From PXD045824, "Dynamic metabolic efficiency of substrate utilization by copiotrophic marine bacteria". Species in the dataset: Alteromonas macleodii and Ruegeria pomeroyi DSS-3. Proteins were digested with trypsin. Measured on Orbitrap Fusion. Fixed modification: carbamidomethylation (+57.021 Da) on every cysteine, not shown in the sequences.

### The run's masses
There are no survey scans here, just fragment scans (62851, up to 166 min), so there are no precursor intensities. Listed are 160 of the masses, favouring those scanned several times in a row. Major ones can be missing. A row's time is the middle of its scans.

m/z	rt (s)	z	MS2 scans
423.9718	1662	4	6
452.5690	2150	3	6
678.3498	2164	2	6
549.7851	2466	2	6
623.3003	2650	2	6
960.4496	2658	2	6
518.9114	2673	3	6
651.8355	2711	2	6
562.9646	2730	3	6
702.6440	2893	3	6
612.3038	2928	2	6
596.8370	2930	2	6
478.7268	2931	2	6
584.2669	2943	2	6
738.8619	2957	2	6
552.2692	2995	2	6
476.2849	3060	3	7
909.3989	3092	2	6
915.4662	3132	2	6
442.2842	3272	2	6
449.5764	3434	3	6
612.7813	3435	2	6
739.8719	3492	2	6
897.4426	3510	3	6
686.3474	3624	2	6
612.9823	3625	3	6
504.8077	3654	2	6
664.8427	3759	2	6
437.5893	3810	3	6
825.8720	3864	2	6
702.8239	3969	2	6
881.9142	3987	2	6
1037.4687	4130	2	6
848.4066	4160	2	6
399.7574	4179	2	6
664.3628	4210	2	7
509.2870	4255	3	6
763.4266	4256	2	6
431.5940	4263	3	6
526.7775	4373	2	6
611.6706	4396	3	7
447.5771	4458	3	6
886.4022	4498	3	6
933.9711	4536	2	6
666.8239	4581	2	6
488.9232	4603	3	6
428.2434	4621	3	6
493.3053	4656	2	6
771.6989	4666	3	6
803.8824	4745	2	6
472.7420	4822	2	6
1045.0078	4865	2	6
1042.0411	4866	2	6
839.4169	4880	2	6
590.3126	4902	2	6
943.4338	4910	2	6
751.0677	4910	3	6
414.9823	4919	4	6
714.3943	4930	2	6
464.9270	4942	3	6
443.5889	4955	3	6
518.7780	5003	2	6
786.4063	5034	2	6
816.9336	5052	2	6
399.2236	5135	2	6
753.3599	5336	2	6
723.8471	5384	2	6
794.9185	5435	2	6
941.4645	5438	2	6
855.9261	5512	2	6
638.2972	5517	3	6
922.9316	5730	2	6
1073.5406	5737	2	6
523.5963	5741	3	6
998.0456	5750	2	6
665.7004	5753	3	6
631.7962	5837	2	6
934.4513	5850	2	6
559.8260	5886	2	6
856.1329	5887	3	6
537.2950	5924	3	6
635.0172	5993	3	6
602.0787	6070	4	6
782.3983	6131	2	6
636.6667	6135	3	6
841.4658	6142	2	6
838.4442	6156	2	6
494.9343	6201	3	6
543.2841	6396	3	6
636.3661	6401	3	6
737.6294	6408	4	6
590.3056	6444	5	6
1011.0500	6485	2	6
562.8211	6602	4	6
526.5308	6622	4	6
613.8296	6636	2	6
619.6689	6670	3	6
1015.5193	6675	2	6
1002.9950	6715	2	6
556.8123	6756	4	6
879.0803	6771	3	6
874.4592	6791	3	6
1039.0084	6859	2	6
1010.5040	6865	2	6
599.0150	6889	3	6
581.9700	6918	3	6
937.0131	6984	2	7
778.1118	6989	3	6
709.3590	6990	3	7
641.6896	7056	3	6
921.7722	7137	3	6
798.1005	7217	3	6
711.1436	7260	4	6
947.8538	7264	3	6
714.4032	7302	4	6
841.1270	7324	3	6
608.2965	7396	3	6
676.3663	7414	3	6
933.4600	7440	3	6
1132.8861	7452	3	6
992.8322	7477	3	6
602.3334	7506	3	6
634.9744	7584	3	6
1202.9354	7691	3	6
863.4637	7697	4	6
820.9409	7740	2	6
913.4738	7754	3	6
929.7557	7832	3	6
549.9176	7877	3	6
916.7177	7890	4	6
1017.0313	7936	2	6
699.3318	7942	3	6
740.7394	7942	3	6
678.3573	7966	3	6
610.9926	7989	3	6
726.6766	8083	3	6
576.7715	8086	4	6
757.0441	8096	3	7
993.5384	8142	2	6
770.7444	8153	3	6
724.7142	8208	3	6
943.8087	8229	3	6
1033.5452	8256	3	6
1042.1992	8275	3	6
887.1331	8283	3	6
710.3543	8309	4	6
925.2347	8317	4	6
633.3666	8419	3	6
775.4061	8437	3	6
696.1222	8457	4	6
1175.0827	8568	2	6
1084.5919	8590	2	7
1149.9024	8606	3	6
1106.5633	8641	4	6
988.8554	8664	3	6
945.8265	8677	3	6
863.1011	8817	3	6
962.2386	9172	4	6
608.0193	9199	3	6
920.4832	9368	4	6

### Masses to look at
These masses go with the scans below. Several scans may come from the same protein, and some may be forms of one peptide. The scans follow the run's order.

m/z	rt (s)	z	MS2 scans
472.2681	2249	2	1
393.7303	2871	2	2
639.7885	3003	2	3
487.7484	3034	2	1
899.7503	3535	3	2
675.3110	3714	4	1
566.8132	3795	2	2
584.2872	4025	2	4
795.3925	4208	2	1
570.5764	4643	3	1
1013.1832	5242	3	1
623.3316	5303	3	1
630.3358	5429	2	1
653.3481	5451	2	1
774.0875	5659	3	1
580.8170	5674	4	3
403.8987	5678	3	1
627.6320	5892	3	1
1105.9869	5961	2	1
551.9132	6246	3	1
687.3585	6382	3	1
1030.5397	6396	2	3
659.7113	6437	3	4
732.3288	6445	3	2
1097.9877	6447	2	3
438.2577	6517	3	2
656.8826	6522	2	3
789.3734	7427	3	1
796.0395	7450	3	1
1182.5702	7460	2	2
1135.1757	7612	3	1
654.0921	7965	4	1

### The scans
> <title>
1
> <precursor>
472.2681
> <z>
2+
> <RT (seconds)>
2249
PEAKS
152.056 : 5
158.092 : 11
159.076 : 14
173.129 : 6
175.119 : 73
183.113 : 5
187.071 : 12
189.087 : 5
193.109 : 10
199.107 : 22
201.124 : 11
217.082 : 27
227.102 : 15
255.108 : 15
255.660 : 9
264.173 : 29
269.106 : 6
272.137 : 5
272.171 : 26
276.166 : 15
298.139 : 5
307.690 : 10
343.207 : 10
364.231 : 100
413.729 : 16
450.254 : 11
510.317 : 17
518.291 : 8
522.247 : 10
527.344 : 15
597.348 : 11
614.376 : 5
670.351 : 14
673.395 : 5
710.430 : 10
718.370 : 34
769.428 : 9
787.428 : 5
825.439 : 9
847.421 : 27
Labelled peaks: y6^2 = 364.231, y1 = 175.119, y4^2 = 264.173, b2 = 217.082, y4-NH3 = 510.317, y4 = 527.344, int(LS) = 201.124, y5-NH3 = 597.348, y1-NH3 = 158.092, y5^2 = 307.690, y6-NH3 = 710.430, y4-NH3^2 = 255.660, b7 = 769.428, int(LS-CO) = 173.129, y5 = 614.376, a2 = 189.087, int(LS-H2O) = 183.113
ID: TDLSPVRR [0.70]
From: Bifunctional purine biosynthesis protein PurH (purH, Q5LN38), if the peptide is right

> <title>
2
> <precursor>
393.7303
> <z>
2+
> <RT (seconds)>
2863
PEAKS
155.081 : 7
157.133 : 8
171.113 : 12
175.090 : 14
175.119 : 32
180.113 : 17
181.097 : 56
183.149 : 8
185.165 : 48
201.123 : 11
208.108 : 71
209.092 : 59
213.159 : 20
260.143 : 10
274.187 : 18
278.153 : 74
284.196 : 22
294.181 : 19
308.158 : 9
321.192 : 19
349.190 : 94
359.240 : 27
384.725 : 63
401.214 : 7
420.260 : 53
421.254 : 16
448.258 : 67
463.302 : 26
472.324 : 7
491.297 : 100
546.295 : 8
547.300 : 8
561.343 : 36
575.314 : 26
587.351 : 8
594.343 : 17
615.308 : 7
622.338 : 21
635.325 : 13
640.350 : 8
Labelled peaks: b5-H2O = 491.297, y3 = 349.190, y2 = 278.153, b2-H2O = 208.108, y4 = 448.258, precursor-H2O^2 = 384.725, b2-NH3 = 209.092, b4-H2O = 420.260, int(IV-CO) = 185.165, y5 = 561.343, int(IVA) = 284.196, b6-H2O = 622.338, int(IV) = 213.159, b3-H2O = 321.192, int(VA) = 171.113, y2-H2O = 260.143, b6 = 640.350
ID: QPIVAMK [0.99]
From: Bifunctional purine biosynthesis protein PurH (purH, Q5LN38)

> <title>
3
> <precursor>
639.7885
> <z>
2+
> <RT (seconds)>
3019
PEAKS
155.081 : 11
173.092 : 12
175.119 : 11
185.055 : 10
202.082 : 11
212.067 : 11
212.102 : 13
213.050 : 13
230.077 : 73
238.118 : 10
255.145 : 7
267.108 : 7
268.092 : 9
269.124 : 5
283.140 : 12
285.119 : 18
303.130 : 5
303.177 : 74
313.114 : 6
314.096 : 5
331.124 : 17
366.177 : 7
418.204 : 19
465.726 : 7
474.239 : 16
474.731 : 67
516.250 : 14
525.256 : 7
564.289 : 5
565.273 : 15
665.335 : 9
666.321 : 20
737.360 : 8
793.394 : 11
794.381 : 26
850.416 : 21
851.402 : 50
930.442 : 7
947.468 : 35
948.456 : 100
Labelled peaks: nothing assigned
ID: unidentified
Several fragments fit a peptide of similar m/z: DNTPGGATFNGAR/2 at m/z 639.30, with y1 = 175.119, b2 = 230.077, y3 = 303.177, b3 = 331.124, y5 = 564.289, y6 = 665.335, y8 = 793.394, y9 = 850.416, y10 = 947.468

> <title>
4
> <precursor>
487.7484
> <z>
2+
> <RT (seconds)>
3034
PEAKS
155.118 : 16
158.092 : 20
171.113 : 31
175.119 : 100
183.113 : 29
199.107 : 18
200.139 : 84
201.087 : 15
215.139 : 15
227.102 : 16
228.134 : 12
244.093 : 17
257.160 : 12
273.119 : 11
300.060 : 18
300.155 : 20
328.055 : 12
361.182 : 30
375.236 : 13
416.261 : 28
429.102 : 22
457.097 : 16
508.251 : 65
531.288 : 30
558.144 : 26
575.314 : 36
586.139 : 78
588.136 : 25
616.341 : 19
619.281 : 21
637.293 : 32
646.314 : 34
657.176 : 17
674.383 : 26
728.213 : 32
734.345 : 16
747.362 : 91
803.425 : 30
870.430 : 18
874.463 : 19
Labelled peaks: y1 = 175.119, y6 = 747.362, a2 = 200.139, y5 = 646.314, y4 = 531.288, y3 = 416.261, y1-NH3 = 158.092, b2 = 228.134
ID: NLTDDQLR [0.99]
From: Renal dipeptidase family protein (SPO1542, Q5LT72)
Likely co-fragmented peptide: VAEVAEISR/2 at m/z 487.27, with b2 = 171.113, b3 = 300.155, y3 = 375.236, y5 = 575.314, y6 = 674.383, y7 = 803.425, y8 = 874.463

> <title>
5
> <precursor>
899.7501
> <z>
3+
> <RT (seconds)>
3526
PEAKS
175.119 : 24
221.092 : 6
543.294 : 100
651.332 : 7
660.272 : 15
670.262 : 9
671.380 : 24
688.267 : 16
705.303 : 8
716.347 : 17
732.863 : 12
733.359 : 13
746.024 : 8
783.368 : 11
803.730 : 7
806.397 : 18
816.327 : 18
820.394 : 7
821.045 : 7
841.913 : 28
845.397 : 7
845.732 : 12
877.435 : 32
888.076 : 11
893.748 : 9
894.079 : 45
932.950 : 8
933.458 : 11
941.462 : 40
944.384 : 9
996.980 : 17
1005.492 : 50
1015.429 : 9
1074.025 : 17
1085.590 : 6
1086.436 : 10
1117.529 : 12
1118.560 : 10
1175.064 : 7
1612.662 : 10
Labelled peaks: y11^2 = 543.294, y19^2 = 1005.492, precursor-NH3^3 = 894.079, y18^2 = 941.462, y17^2 = 877.435, y16^2 = 841.913, y7 = 671.380, y1 = 175.119, b7 = 816.327, y15^2 = 806.397, y19-NH3^2 = 996.980, y20^2 = 1074.025, b6 = 688.267, a6 = 660.272, y14^2 13C = 733.359, y14^2 = 732.863, y24^3 13C = 845.732, y21^2 = 1117.529, y18-NH3^2 13C = 933.458, b14 = 1612.662, b6-H2O = 670.262, b8 = 944.384, precursor-H2O^3 = 893.748, b9 = 1015.429, y18-NH3^2 = 932.950, y13^2 = 651.332, y24^3 = 845.397, y11 = 1085.590, b2 = 221.092
ID: YGENSHQQAAFYTDGSNRPGVATAR [0.99]
From: Bifunctional purine biosynthesis protein PurH (purH, Q5LN38)

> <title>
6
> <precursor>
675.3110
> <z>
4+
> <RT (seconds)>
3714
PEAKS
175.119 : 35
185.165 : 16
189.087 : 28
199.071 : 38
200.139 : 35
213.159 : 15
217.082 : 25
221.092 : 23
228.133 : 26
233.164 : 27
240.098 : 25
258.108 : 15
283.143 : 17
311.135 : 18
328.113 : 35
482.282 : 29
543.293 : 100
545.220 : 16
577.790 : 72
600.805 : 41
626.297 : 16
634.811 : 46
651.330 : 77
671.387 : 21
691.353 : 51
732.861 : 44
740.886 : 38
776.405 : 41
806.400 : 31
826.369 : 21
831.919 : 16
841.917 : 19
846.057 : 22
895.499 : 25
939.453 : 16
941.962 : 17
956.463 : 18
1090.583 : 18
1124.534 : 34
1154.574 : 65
Labelled peaks: y11^2 = 543.293, y13^2 = 651.330, y14^2 = 732.861, y12^2 = 600.805, y1 = 175.119, y15^2 = 806.400, int(GVA) = 228.133, b2 = 221.092, y7 = 671.387, y16^2 = 841.917
ID: YGEN(deam)SHQQAAFYTDGSNRPGVATAR [0.40]; alternatively YGENSHQQ(deam)AAFYTDGSNRPGVATAR [0.35]; alternatively YGENSHQ(deam)QAAFYTDGSNRPGVATAR [0.10]; alternatively YGENSHQQAAFYTDGSNRPGVATAR as its M+1 isotope [0.05]
From: Bifunctional purine biosynthesis protein PurH (purH, Q5LN38)

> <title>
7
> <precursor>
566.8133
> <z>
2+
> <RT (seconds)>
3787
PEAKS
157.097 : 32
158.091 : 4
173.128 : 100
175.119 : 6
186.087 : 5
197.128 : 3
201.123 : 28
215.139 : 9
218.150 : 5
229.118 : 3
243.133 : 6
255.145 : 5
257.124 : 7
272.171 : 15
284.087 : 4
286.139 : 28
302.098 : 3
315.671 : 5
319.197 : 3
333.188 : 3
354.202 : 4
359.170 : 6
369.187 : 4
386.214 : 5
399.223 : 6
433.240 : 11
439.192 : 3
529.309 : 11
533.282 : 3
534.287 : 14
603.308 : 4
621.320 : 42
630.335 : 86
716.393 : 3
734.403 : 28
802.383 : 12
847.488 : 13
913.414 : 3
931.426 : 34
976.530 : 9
Labelled peaks: y7 = 621.320, b2 = 157.097, y8 = 734.403, y2-NH3 = 201.123, b3 = 286.139, y6 = 534.287, y9 = 847.488, y5 = 433.240, y10 = 976.530, b4 = 399.223, y2 = 218.150, y7-H2O = 603.308, y8-H2O = 716.393, y3 = 319.197
ID: GVELLSTGGTAK [0.99]
From: Bifunctional purine biosynthesis protein PurH (purH, Q5LN38)
Likely co-fragmented peptide: TVEGDPFNPR/2 at m/z 566.27, with y1 = 175.119, y2 = 272.171, y3 = 386.214, y4 = 533.282, y5 = 630.335, y7 = 802.383, y8 = 931.426

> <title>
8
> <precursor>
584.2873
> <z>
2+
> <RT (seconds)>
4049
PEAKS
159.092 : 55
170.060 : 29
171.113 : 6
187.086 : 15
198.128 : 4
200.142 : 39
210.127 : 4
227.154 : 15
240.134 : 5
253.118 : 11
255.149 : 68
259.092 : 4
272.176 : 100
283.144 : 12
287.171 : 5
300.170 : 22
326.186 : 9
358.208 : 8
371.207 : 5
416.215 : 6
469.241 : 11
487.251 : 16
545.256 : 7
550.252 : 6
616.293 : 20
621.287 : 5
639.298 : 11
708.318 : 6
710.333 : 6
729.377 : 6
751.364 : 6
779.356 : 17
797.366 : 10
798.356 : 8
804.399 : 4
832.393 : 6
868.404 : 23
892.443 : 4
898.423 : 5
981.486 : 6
Labelled peaks: a2 = 272.176, immonium W = 159.092, y8 = 868.404, b2 = 300.170, y9 = 981.486
ID: WISGFVDSEK [0.30]; alternatively WISGFVESDK [0.25]
From: Putative secreted protein (ALFOR1_40259, A0A6T9Y3T0, Alteromonas macleodii), if the peptide is right

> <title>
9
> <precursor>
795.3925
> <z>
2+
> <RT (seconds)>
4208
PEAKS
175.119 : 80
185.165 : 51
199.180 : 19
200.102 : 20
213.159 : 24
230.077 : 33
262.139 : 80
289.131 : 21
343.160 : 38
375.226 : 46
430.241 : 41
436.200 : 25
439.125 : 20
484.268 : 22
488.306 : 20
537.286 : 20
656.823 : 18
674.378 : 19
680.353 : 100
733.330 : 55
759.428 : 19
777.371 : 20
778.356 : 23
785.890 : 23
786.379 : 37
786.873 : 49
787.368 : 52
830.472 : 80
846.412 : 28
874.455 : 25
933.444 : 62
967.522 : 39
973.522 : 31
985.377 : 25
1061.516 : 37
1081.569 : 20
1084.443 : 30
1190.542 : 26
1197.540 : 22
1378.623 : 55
Labelled peaks: y2 = 262.139, y3 = 375.226, precursor-NH3^2 = 786.379, b11-NH3 = 1084.443, b10-NH3 = 985.377, precursor-H2O^2 = 785.890, b12-NH3 = 1197.540, y4 = 488.306, b2 = 200.102
ID: QAMADHGYGAVLIDK as its M+1 isotope [0.65]
From: Renal dipeptidase family protein (SPO1542, Q5LT72), if the peptide is right

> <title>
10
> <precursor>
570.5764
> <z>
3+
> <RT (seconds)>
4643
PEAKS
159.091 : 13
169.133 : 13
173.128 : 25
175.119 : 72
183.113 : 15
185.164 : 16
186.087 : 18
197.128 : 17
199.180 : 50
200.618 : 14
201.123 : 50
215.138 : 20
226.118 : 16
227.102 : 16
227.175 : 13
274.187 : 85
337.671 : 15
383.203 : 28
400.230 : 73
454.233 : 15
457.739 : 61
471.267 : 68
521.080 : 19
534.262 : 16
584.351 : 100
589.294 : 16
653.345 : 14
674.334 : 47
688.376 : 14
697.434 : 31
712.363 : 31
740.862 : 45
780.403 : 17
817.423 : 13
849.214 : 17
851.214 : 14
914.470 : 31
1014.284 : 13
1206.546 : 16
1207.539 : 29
Labelled peaks: nothing assigned
ID: unassigned

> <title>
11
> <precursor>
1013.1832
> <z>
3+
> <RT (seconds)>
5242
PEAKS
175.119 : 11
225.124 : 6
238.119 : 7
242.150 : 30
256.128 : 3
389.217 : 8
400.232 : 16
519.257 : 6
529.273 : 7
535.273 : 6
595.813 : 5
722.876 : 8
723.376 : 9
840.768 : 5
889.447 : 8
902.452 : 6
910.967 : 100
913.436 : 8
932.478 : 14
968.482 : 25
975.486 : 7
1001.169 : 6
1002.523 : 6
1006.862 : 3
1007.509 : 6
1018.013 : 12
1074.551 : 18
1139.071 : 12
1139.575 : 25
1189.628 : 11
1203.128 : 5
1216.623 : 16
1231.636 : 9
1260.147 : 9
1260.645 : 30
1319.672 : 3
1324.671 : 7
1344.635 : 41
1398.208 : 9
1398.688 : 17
Labelled peaks: nothing assigned
ID: unassigned

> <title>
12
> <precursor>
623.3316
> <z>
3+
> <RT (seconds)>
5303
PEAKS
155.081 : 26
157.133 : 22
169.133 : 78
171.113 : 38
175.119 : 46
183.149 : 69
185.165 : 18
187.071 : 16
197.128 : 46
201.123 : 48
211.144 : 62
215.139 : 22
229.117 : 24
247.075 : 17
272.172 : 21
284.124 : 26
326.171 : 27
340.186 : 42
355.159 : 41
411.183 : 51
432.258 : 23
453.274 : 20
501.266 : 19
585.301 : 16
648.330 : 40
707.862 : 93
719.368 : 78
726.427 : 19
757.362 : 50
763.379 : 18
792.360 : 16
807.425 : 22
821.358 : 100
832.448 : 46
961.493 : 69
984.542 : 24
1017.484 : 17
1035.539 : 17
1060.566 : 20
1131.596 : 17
Labelled peaks: nothing assigned
ID: not identified
Several fragments fit a peptide of similar m/z: LPLEPGEAVELASEKER/3 at m/z 623.00, with y1 = 175.119, b2 = 211.144, y3 = 432.258, b4 = 453.274, y5 = 648.330, y6 = 719.368, b8 = 807.425, y7 = 832.448, y8 = 961.493, b10 = 1035.539, y9 = 1060.566, y10 = 1131.596

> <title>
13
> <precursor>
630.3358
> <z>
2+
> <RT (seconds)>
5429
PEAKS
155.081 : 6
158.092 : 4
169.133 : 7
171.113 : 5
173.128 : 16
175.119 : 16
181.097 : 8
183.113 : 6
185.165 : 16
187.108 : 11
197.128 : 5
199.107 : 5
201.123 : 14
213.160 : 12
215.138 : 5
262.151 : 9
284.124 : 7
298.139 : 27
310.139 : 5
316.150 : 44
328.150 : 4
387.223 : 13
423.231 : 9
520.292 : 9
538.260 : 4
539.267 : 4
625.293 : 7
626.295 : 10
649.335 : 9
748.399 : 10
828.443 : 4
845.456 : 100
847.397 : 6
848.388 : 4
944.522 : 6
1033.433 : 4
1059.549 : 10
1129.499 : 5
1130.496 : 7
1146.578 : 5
Labelled peaks: y7 = 845.456, b3 = 316.150, b3-H2O = 298.139, y1 = 175.119, a2 = 173.128, b2 = 201.123, y9 = 1059.549, y6 = 748.399, y7^2 = 423.231, y4 = 520.292, y5 = 649.335, int(VP-CO) = 169.133, y8 = 944.522, b2-H2O = 183.113, int(VP) = 197.128, y10 = 1146.578, y1-NH3 = 158.092
ID: LSDVPVETMLR [0.99]
From: Renal dipeptidase family protein (SPO1542, Q5LT72)

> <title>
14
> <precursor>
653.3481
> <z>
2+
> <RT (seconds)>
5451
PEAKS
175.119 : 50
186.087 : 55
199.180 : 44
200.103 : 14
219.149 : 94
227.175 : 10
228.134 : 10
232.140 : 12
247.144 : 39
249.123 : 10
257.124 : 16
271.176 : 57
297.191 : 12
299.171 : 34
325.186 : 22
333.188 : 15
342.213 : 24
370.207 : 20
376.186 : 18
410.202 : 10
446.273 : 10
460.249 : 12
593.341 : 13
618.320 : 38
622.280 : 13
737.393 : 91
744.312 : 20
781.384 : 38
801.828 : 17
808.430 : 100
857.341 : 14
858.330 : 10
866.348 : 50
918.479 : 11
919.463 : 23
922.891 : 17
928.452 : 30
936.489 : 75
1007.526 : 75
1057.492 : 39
Labelled peaks: y8 = 808.430, y7 = 737.393, y10 = 1007.526, y9 = 936.489, a4 = 271.176, b3 = 186.087, y1 = 175.119, b4 = 299.171, a5 = 342.213, y9-NH3 = 919.463, b5 = 370.207, int(QAG) = 257.124, y3 = 333.188, int(AQ) = 200.103, y5 = 593.341, y2 = 232.140, y9-H2O = 918.479, int(GGL) = 228.134, y4 = 446.273
ID: AGGLAQAGSFLTGR [0.99]
From: Renal dipeptidase family protein (SPO1542, Q5LT72)
Likely co-fragmented peptide: FVEFYGTGLDR/2 at m/z 652.32, with b2 = 247.144, b3 = 376.186, y4 = 460.249, y6 = 618.320, y7 = 781.384, y8 = 928.452, y9 = 1057.492

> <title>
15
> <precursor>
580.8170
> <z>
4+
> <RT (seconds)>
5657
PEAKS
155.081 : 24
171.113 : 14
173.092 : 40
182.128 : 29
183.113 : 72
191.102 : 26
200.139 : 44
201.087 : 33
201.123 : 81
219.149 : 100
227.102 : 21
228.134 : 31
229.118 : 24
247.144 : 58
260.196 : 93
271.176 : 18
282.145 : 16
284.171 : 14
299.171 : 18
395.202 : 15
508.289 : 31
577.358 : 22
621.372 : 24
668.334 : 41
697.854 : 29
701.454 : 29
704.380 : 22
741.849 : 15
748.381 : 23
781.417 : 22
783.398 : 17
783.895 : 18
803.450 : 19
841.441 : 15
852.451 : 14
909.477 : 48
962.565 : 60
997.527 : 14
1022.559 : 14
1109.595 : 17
Labelled peaks: y2 = 260.196, a2 = 200.139, b2 = 228.134, b6-H2O = 508.289, b7-H2O = 621.372, y6 = 704.380, y7 = 803.450, y14-NH3^2 13C = 783.895, b3 = 299.171, a3 = 271.176, y14-NH3^2 = 783.398, b3-NH3 = 282.145, y15^2 = 841.441, b5-H2O = 395.202, y9 = 997.527
ID: QVAGGLLVQDKDVGHVDLTDLK [0.90]
From: Bifunctional purine biosynthesis protein PurH (purH, Q5LN38)
Likely co-fragmented peptide: FVTPGMSLGALSPEAHK/3 at m/z 581.30, with b2 = 247.144, y2 = 284.171, y6 = 668.334, y7 = 781.417, y8 = 852.451, y9 = 909.477, y10 = 1022.559, y11 = 1109.595

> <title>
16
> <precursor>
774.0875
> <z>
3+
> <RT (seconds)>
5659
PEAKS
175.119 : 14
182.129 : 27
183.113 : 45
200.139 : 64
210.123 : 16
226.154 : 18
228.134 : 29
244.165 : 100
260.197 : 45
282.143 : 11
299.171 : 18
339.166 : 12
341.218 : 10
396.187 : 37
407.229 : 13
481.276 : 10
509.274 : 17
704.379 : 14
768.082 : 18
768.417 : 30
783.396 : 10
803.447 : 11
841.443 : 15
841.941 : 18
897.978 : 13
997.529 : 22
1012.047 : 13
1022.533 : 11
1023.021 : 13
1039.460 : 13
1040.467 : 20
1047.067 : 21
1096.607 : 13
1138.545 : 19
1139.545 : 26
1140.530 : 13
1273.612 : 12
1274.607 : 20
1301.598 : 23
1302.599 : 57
The same neutral mass as scan 15, at another charge and at about the same time. Recurring here: scan 15's b2, b3, y2, y6, y7, y9 and y15^2.
Labelled peaks: a2 = 200.139, y2 = 260.197, b5-NH3 = 396.187, precursor-NH3^3 = 768.417, b2 = 228.134, y9 = 997.529, y20^2 = 1047.067, y15^2 13C = 841.941, precursor-H2O^3 = 768.082, b3 = 299.171, b6-NH3 = 509.274, b2-H2O = 210.123, y15^2 = 841.443, y6 = 704.379, y16^2 = 897.978, y10 = 1096.607, b4-NH3 = 339.166, b3-NH3 = 282.143, y7 = 803.447, b20-NH3^2 = 1022.533, y14-NH3^2 = 783.396, int(LVQ) = 341.218
ID: QVAGGLLVQDKDVGHVDLTDLK [0.90]
From: Bifunctional purine biosynthesis protein PurH (purH, Q5LN38)

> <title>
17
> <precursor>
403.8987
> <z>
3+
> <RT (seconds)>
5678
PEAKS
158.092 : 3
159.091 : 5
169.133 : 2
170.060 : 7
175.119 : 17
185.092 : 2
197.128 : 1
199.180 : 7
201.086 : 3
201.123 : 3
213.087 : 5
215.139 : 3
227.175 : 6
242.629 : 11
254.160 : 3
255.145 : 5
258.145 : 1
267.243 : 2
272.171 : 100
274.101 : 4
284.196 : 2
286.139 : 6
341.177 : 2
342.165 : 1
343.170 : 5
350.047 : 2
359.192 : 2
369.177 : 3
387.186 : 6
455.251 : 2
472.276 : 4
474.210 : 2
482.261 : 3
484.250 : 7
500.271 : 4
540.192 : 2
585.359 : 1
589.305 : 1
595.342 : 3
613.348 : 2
Labelled peaks: y2 = 272.171, y1 = 175.119, y4^2 = 242.629, a2 = 199.180, y4 = 484.250, int(LTDG) = 387.186, b2 = 227.175, int(DGL) = 286.139, int(PD) = 213.087, y2-NH3 = 255.145, int(TDG) = 274.101, b6-H2O = 595.342, y1-NH3 = 158.092, int(LT) = 215.139, y2-H2O = 254.160, int(PD-CO) = 185.092, b6 = 613.348, int(LT-H2O) = 197.128, a6 = 585.359
ID: LLLTDGLPDPR [0.99]
From: Bifunctional purine biosynthesis protein PurH (purH, Q5LN38)

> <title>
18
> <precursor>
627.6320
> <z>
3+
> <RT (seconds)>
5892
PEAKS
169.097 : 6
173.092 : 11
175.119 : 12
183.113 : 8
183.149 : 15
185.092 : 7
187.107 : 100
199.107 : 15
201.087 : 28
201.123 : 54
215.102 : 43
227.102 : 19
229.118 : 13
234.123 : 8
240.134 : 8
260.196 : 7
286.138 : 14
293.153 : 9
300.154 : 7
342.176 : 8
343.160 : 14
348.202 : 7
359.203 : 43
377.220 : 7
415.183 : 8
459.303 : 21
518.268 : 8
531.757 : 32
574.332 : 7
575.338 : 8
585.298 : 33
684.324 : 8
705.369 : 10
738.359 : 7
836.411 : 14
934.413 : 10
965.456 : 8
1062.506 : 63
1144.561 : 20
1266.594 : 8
Labelled peaks: a2 = 187.107, y9 = 1062.506, int(VT) = 201.123, b2 = 215.102, y9^2 = 531.757, int(AE) = 201.087, y4 = 459.303, int(PE) = 227.102, int(PE-CO) = 199.107, y7 = 836.411, b3 = 286.138, int(AE-CO) = 173.092, y6 = 705.369, y12^2 = 684.324, y11 = 1266.594, b4 = 415.183, y8 = 965.456, int(VT-H2O) = 183.113, y5 = 574.332, int(VAE) = 300.154
ID: DVAEVTGFPEMMDGRVK [0.99]
From: Bifunctional purine biosynthesis protein PurH (purH, Q5LN38)
Likely co-fragmented peptide: DLNFKPIPSPIHPIGYEPEPSR/4 at m/z 626.58, with y1 = 175.119, b2 = 229.118, b3 = 343.160, y3 = 359.203, y5 = 585.298, y10 = 1144.561

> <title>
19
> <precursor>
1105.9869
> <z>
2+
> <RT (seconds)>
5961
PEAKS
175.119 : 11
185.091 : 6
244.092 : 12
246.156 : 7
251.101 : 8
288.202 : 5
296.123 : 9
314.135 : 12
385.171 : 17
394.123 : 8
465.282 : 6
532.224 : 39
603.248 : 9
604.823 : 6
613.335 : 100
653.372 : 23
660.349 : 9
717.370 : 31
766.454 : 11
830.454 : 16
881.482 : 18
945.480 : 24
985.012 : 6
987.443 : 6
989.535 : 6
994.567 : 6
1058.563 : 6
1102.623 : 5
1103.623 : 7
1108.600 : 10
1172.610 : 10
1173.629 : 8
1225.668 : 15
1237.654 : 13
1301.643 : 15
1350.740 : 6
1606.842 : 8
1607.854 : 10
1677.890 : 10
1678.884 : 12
Labelled peaks: y7 = 717.370, y9 = 945.480, y7-CH4SO = 653.372, y9-CH4SO = 881.482, y8 = 830.454, y12 = 1301.643, y12-CH4SO = 1237.654, b3 = 244.092, y8-CH4SO = 766.454, y1 = 175.119, y11 = 1172.610, y6 = 660.349, int(DYD) = 394.123, y13-CH4SO = 1350.740, y10 = 1058.563, y10-CH4SO = 994.567, y2 = 288.202
ID: GADYDDCIENIDIGGPAM(ox)IR [0.99]
From: Bifunctional purine biosynthesis protein PurH (purH, Q5LN38)

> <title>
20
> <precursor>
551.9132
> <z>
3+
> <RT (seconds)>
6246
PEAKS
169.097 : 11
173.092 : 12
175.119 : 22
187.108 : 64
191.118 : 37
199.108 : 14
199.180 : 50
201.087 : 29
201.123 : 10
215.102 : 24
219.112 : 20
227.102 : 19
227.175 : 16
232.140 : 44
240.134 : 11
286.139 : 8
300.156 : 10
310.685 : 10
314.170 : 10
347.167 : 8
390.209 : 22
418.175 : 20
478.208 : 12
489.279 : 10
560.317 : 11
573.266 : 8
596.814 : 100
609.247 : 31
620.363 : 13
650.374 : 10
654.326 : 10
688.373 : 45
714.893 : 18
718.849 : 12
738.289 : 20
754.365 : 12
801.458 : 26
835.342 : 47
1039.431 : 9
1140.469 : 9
Relative to scan 18, this peptide measures about 227.16 Da lighter. The peaks in common include that scan's b2 and b3. Shifted by that mass: scan 18's y4 to 232.140 (y2 here), y5 to 347.167 (y3 here), y6 to 478.208 (y4 here), y7 to 609.247 (y5 here), y8 to 738.289 (y6 here).
Labelled peaks: a2 = 187.108, y7 = 835.342, y2 = 232.140, y5 = 609.247, b2 = 215.102, y1 = 175.119, y7^2 = 418.175, y6 = 738.289, y4 = 478.208, int(VAE) = 300.156, y10 = 1140.469, y9 = 1039.431, b3 = 286.139, y3 = 347.167
ID: DVAEVTGFPEMMDGR [0.99]
From: Bifunctional purine biosynthesis protein PurH (purH, Q5LN38)
Likely co-fragmented peptide: LIEALADKLGAAVGASR/3 at m/z 552.32, with b2 = 227.175, y4 = 390.209, y5 = 489.279, y6 = 560.317, y8 = 688.373, y9 = 801.458

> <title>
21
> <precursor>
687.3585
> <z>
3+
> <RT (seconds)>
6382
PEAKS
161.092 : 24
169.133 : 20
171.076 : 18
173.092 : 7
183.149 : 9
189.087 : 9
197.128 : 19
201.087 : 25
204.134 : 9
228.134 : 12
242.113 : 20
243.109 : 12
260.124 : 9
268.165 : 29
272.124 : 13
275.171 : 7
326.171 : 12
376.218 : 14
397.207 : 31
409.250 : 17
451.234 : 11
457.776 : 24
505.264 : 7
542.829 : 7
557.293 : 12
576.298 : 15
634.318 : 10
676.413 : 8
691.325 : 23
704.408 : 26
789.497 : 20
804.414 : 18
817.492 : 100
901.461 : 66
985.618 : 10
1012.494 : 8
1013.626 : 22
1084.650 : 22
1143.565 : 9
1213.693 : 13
Labelled peaks: y9 = 901.461, int(PLDA) = 397.207, a2 = 161.092, y7 = 691.325, b3-H2O = 242.113, b2-H2O = 171.076, y6 = 576.298, y4 = 376.218, int(GGI) = 228.134, int(PLD) = 326.171, y9^2 = 451.234, b7 = 634.318, y2 = 204.134, b2 = 189.087, y11 = 1143.565, b3 = 260.124, y10-NH3 = 1012.494, y3 = 275.171, y5 = 505.264
ID: TSAFGGIVALNQPLDAETAGK [0.99]
From: Bifunctional purine biosynthesis protein PurH (purH, Q5LN38)

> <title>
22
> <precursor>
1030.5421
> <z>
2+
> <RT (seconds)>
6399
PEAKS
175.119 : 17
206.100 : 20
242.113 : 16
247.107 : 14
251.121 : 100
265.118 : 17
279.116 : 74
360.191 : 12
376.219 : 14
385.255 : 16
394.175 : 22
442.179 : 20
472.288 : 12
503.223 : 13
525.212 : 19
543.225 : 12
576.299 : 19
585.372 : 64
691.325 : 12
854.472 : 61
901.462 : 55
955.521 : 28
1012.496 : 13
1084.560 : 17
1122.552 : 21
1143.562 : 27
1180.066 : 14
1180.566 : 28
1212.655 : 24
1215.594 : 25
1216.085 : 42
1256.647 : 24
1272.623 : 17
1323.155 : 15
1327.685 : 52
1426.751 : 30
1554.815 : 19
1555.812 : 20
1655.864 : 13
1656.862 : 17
The same neutral mass as scan 21, in a different charge state and at about the same time. The peaks in common include scan 21's y4, y6, y7, y9 and y11.
Labelled peaks: y9 = 901.462, y13 = 1327.685, y14 = 1426.751, y11 = 1143.562, b16 = 1555.812, y6 = 576.299, b3-H2O = 242.113, y4 = 376.219, b6-H2O = 503.223, y10-NH3 = 1012.496, y7 = 691.325
ID: TSAFGGIVALNQPLDAETAGK [0.90]
From: Bifunctional purine biosynthesis protein PurH (purH, Q5LN38)
Likely co-fragmented peptide: MFYTLADGSSVEETGGLDKETPGDLSPIR/3 at m/z 1029.16, with y1 = 175.119, b2 = 279.116, y3 = 385.255, b3 = 442.179, y4 = 472.288, b4 = 543.225, y5 = 585.372, y8 = 854.472, y9 = 955.521, y10 = 1084.560, y11 = 1212.655, y15 = 1554.815, y16 = 1655.864

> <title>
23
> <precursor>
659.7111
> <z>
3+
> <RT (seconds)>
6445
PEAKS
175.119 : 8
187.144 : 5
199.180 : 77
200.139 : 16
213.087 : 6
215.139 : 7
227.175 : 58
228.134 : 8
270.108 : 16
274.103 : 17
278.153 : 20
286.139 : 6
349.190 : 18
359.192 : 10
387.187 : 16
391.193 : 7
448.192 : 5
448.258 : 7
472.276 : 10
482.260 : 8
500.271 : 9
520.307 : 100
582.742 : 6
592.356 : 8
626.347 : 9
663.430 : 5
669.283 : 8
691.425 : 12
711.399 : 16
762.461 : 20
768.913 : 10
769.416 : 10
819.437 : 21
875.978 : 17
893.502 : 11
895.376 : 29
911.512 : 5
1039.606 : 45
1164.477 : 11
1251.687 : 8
Against scan 17, this peptide measures about 767.44 Da heavier. Shared peaks include scan 17's b2. Shifted by that mass, divided by the ion's charge: scan 17's y2 to 1039.606 (y9 here), y4 to 1251.687 (y11 here), y4^2 to 626.347 (y11^2 here).
Labelled peaks: y9^2 = 520.307, a2 = 199.180, b2 = 227.175, y9 = 1039.606, y15^2 = 819.437, y2 = 278.153, y3 = 349.190, y16^2 = 875.978, int(TDG) = 274.103, int(LTDG) = 387.187, y13^2 = 711.399, int(PRQPIV) = 691.425, y14^2 13C = 769.416, y14^2 = 768.913, y11^2 = 626.347, y11 = 1251.687, int(PRQPI) = 592.356, y4 = 448.258, int(LT) = 215.139, int(PD) = 213.087, int(DGL) = 286.139, int(LT-CO) = 187.144
ID: LLLTDGLPDPRQPIVAMK [0.99]
From: Bifunctional purine biosynthesis protein PurH (purH, Q5LN38)
Likely co-fragmented peptide: NILGTVVLPGDPEYDTDR/3 at m/z 658.67, with y1 = 175.119, b2 = 228.134, y3 = 391.193, y5 = 669.283, y7 = 895.376, y10 = 1164.477

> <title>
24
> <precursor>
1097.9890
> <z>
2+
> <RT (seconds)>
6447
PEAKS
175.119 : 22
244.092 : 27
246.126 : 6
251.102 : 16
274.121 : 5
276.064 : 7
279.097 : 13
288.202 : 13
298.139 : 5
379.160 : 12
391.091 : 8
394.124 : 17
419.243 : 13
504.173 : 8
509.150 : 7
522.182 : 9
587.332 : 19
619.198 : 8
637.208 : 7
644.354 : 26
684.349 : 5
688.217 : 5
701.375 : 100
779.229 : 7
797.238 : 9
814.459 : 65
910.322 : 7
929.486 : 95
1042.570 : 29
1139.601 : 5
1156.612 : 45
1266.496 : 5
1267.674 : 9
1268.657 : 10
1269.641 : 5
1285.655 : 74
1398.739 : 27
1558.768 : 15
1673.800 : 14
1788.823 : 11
Relative to scan 19, the neutral mass is about 16.00 Da lighter. Recurring here: that scan's b3, y1 and y2. Moved by the same mass: that scan's y6 to 644.354, y7 to 701.375, y8 to 814.459, y9 to 929.486, y10 to 1042.570.
Labelled peaks: y7 = 701.375, y9 = 929.486, y12 = 1285.655, y8 = 814.459, y11 = 1156.612, y10 = 1042.570, y13 = 1398.739, b3 = 244.092, y6 = 644.354, y1 = 175.119, y5 = 587.332, int(DYD) = 394.124, int(DY-CO) = 251.102, y14 = 1558.768, y15 = 1673.800, int(DY) = 279.097, y2 = 288.202, y3 = 419.243, y16 = 1788.823, b5 = 522.182, b7 = 797.238, b5-H2O = 504.173, b6-H2O = 619.198, int(DDC) = 391.091, b6 = 637.208, b8 = 910.322, int(DYDD) = 509.150, int(DC) = 276.064, b7-H2O = 779.229, int(CI-CO) = 246.126, b11 = 1266.496, int(CI) = 274.121, y7-NH3 = 684.349
ID: GADYDDCIENIDIGGPAMIR [0.99]
From: Bifunctional purine biosynthesis protein PurH (purH, Q5LN38)

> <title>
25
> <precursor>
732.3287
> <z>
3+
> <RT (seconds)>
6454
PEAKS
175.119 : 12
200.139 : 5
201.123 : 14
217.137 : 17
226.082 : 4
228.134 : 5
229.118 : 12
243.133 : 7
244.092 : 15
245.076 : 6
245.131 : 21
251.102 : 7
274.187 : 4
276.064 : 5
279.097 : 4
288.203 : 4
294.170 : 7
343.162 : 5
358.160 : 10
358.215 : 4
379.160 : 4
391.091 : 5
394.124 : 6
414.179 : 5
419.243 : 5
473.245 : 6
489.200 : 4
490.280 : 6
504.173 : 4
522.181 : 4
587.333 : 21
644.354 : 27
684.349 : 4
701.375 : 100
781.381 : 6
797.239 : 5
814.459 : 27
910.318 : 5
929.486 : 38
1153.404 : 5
Same neutral mass as scan 24, at another charge and at about the same time. Recurring here: that scan's y1, y2, y3, y5, y6, y7, y8 and y9.
Labelled peaks: y7 = 701.375, y9 = 929.486, y6 = 644.354, y8 = 814.459, y5 = 587.333, int(MI) = 245.131, int(MI-CO) = 217.137, b3 = 244.092, int(ID-CO) = 201.123, int(ID) = 229.118, y1 = 175.119, y5^2 = 294.170, int(DY-CO) = 251.102, int(IE) = 243.133, y4 = 490.280, int(DYD) = 394.124, b7 = 797.239, y3 = 419.243, int(NI-CO) = 200.139, b8 = 910.318, int(DDC) = 391.091, int(NID) = 343.162, int(NI) = 228.134, int(DC) = 276.064, b10 = 1153.404, int(DY) = 279.097, y2 = 288.203, b3-H2O = 226.082, b5-H2O = 504.173, y7-NH3 = 684.349, b5 = 522.181
ID: GADYDDCIENIDIGGPAMIR [0.99]
From: Bifunctional purine biosynthesis protein PurH (purH, Q5LN38)

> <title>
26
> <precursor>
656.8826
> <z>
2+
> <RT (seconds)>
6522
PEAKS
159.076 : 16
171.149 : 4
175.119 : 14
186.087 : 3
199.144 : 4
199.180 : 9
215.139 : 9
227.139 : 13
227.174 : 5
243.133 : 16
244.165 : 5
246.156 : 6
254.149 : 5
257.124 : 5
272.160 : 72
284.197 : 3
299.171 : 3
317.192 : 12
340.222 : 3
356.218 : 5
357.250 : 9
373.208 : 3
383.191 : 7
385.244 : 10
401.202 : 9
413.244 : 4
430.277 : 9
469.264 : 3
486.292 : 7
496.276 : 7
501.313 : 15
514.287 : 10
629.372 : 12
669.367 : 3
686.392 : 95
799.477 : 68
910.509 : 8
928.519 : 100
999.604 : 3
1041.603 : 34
Labelled peaks: y9 = 928.519, y7 = 686.392, b3 = 272.160, y8 = 799.477, y10 = 1041.603, b2 = 159.076, int(IE) = 243.133, y5 = 501.313, y1 = 175.119, y6 = 629.372, y3 = 317.192, b5 = 514.287, b4 = 385.244, a4 = 357.250, int(LI-CO) = 199.180, int(IE-CO) = 215.139, y4 = 430.277, y9-H2O = 910.509, a5 = 486.292, b5-H2O = 496.276, y2 = 246.156, b3-H2O = 254.149, int(LI) = 227.174, int(LIE) = 356.218, int(GQA) = 257.124, a3 = 244.165, y7-NH3 = 669.367, int(GQ) = 186.087, int(LGQ) = 299.171, int(GLI) = 284.197
ID: TGLIELGQALAAR [0.99]
From: Bifunctional purine biosynthesis protein PurH (purH, Q5LN38)

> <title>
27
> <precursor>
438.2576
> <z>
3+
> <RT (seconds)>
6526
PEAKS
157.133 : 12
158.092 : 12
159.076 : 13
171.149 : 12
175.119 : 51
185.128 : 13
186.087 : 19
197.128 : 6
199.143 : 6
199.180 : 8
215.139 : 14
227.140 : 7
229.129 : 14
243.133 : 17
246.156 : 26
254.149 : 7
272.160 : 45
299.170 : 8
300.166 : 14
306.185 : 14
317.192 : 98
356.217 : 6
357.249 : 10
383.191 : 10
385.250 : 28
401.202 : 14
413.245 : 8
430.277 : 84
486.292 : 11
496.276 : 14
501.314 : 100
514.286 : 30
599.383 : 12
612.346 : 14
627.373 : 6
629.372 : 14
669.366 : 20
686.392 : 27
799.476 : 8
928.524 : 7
Same neutral mass as scan 26, at another charge and at about the same time. The peaks in common include scan 26's y2, y3, y4, y5, y6, y7, y8 and y9.
Labelled peaks: y5 = 501.314, y3 = 317.192, y4 = 430.277, y1 = 175.119, b3 = 272.160, b5 = 514.286, y7 = 686.392, y2 = 246.156, y7-NH3 = 669.366, int(GQ) = 186.087, int(IE) = 243.133, y6 = 629.372, int(IE-CO) = 215.139, y6-NH3 = 612.346, b5-H2O = 496.276, y2-NH3 = 229.129, y3-NH3 = 300.166, int(AL) = 185.128, b2 = 159.076, y1-NH3 = 158.092, int(AL-CO) = 157.133, a5 = 486.292, y4-NH3 = 413.245, y8 = 799.476, int(LGQ) = 299.170, b3-H2O = 254.149, y9 = 928.524, b6 = 627.373, int(LIE) = 356.217
ID: TGLIELGQALAAR [0.99]
From: Bifunctional purine biosynthesis protein PurH (purH, Q5LN38)

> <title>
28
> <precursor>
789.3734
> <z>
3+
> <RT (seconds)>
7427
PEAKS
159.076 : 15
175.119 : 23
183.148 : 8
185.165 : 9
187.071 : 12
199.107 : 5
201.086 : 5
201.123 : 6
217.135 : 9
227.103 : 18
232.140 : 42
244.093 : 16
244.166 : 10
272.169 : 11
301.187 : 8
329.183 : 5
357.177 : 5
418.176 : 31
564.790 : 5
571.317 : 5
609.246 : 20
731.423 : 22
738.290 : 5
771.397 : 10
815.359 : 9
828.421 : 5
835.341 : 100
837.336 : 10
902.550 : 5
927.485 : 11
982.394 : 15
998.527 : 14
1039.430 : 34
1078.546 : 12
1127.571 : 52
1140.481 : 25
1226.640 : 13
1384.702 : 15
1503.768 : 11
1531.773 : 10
Relative to scan 20, this peptide measures about 712.38 Da heavier. The peaks in common include scan 20's y1, y2, y5, y6, y7, y7^2, y9 and y10. Moved by the same mass: that scan's b2 to 927.485 (b9 here), b3 to 998.527 (b10 here).
Labelled peaks: y7 = 835.341, b11 = 1127.571, y2 = 232.140, y9 = 1039.430, y7^2 = 418.176, y10 = 1140.481, y1 = 175.119, y5 = 609.246, int(PE) = 227.103, b3 = 244.093, b14 = 1384.702, a2 = 159.076, b10 = 998.527, b12 = 1226.640, b2 = 187.071, b9 = 927.485, b15 = 1531.773, int(TV) = 201.123, int(PE-CO) = 199.107, b8 = 828.421, int(AE) = 201.086, y6 = 738.290, a4 = 329.183, b4 = 357.177
ID: DAGLTVRDVAEVTGFPEMMDGR [0.99]
From: Bifunctional purine biosynthesis protein PurH (purH, Q5LN38)

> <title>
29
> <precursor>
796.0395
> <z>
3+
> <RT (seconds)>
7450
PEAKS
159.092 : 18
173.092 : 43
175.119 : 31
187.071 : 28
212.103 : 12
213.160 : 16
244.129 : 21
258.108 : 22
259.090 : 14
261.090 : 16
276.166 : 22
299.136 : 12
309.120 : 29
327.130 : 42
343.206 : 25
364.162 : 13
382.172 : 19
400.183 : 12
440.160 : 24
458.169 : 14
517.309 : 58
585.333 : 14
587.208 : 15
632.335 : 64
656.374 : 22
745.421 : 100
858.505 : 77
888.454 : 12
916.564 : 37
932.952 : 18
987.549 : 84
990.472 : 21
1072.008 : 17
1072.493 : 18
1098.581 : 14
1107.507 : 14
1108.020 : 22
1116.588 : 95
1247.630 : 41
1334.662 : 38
Labelled peaks: b2 = 173.092, y1 = 175.119, y3 = 343.206, y6 = 656.374, int(DAA) = 258.108, b3 = 244.129, y18^2 = 990.472, y17^2 = 932.952, immonium W = 159.092, y19^2 = 1072.008, y20^2 = 1107.507, y5 = 585.333
ID: TAAYDAAVSNWMADQLALEAPR plus a sodium ion in place of a proton (+21.982 Da), site not determined [0.40]
From: Bifunctional purine biosynthesis protein PurH (purH, Q5LN38), if the peptide is right

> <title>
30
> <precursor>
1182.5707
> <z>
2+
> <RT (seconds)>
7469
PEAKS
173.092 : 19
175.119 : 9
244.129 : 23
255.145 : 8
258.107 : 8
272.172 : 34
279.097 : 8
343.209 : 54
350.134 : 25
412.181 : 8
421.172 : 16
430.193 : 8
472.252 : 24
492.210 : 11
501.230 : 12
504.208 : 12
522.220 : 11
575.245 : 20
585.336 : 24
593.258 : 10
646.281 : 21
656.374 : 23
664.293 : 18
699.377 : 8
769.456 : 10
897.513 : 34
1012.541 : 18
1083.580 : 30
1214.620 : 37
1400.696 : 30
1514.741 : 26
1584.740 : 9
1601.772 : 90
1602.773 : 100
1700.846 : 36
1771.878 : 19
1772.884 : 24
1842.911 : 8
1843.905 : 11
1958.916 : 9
Labelled peaks: y14 13C = 1602.773, y14 = 1601.772, y3 = 343.209, y11 = 1214.620, y15 = 1700.846, y2 = 272.172, y8 = 897.513, y12 = 1400.696, y10 = 1083.580, y13 = 1514.741, int(AYD) = 350.134, y5 = 585.336, y4 = 472.252, y16 13C = 1772.884, b3 = 244.129, y6 = 656.374, b7-H2O = 646.281, b6-H2O = 575.245, y16 = 1771.878, b2 = 173.092, b7 = 664.293, y9 = 1012.541, int(AAYD) = 421.172, b5-H2O = 504.208, b5 = 522.220, y17 13C = 1843.905, b6 = 593.258, y7 = 769.456, y1 = 175.119, y14-NH3 = 1584.740, int(DAA) = 258.107, y17 = 1842.911, y2-NH3 = 255.145, int(YD) = 279.097
ID: TAAYDAAVSNWMADQLALEAPR [0.99]
From: Bifunctional purine biosynthesis protein PurH (purH, Q5LN38)

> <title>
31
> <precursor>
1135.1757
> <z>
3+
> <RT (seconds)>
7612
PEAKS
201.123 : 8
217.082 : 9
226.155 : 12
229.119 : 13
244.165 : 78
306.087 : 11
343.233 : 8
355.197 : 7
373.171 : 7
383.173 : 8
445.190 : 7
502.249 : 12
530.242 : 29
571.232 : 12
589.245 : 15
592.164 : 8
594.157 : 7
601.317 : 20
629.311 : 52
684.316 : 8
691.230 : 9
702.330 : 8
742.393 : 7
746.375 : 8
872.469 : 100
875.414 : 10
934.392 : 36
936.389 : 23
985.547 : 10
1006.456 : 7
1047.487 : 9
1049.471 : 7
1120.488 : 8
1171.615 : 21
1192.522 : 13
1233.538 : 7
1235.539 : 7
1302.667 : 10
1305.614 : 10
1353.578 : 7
Labelled peaks: nothing assigned
ID: unidentified

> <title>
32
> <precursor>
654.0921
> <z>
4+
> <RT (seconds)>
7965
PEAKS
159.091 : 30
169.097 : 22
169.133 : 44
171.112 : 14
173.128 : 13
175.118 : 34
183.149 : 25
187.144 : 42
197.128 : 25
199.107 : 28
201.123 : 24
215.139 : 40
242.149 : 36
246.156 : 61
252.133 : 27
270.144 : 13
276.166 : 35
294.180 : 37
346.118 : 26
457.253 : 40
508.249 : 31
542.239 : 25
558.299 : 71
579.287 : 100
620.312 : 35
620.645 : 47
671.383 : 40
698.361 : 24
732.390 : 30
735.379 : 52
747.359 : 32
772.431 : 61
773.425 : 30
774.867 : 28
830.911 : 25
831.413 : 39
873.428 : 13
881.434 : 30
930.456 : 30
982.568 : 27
Labelled peaks: nothing assigned
ID: no reliable match

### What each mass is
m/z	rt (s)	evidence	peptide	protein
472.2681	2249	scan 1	TDLSPVRR (uncertain)	purH, if the peptide is right
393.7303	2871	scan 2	QPIVAMK	purH
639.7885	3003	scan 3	unlabelled	-
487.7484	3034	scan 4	NLTDDQLR	Renal dipeptidase family protein (Q5LT72)
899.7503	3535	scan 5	YGENSHQQAAFYTDGSNRPGVATAR	purH
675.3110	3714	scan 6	YGEN(deam)SHQQAAFYTDGSNRPGVATAR (modification uncertain)	purH
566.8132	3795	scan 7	GVELLSTGGTAK	purH
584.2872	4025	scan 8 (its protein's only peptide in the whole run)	WISGFVDSEK (only a guess)	Putative secreted protein (A0A6T9Y3T0), if the peptide is right (rests on one peptide)
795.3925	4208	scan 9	QAMADHGYGAVLIDK as its M+1 isotope (uncertain)	Renal dipeptidase family protein (Q5LT72), if the peptide is right
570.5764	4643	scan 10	unlabelled	-
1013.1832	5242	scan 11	unlabelled	-
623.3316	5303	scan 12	unlabelled	-
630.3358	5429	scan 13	LSDVPVETMLR	Renal dipeptidase family protein (Q5LT72)
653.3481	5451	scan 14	AGGLAQAGSFLTGR	Renal dipeptidase family protein (Q5LT72)
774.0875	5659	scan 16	QVAGGLLVQDKDVGHVDLTDLK	purH
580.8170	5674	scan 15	QVAGGLLVQDKDVGHVDLTDLK	purH
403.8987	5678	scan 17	LLLTDGLPDPR	purH
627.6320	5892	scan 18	DVAEVTGFPEMMDGRVK	purH
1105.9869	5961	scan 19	GADYDDCIENIDIGGPAM(ox)IR	purH
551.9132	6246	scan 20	DVAEVTGFPEMMDGR	purH
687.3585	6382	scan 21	TSAFGGIVALNQPLDAETAGK	purH
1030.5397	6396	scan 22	TSAFGGIVALNQPLDAETAGK	purH
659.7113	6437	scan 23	LLLTDGLPDPRQPIVAMK	purH
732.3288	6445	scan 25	GADYDDCIENIDIGGPAMIR	purH
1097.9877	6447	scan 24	GADYDDCIENIDIGGPAMIR	purH
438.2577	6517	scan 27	TGLIELGQALAAR	purH
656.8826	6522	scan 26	TGLIELGQALAAR	purH
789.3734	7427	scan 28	DAGLTVRDVAEVTGFPEMMDGR	purH
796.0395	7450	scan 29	TAAYDAAVSNWMADQLALEAPR with a sodium ion in place of a proton (+21.982 Da) (unlocalised) (only a guess)	purH, if the peptide is right
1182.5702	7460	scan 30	TAAYDAAVSNWMADQLALEAPR	purH
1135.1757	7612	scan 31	unlabelled	-
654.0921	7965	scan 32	unlabelled	-

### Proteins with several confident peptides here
- Scans 2, 5, 6, 7, 15, 16, 17, 18, 19, 20, 21, 22, 23, 24, 25, 26, 27, 28 and 30: 13 peptides of Bifunctional purine biosynthesis protein PurH (purH, Q5LN38). These scans cover residues 18-42, 46-69, 117-136, 184-205, 219-243, 306-326 and 356-395 of its 529 residues. Scans 1 and 29 may belong here too.
- Scans 4, 13 and 14: 3 peptides of Renal dipeptidase family protein (SPO1542, Q5LT72). These scans cover residues 22-35, 240-247 and 272-282 of its 352 residues. Scan 9 may belong here too.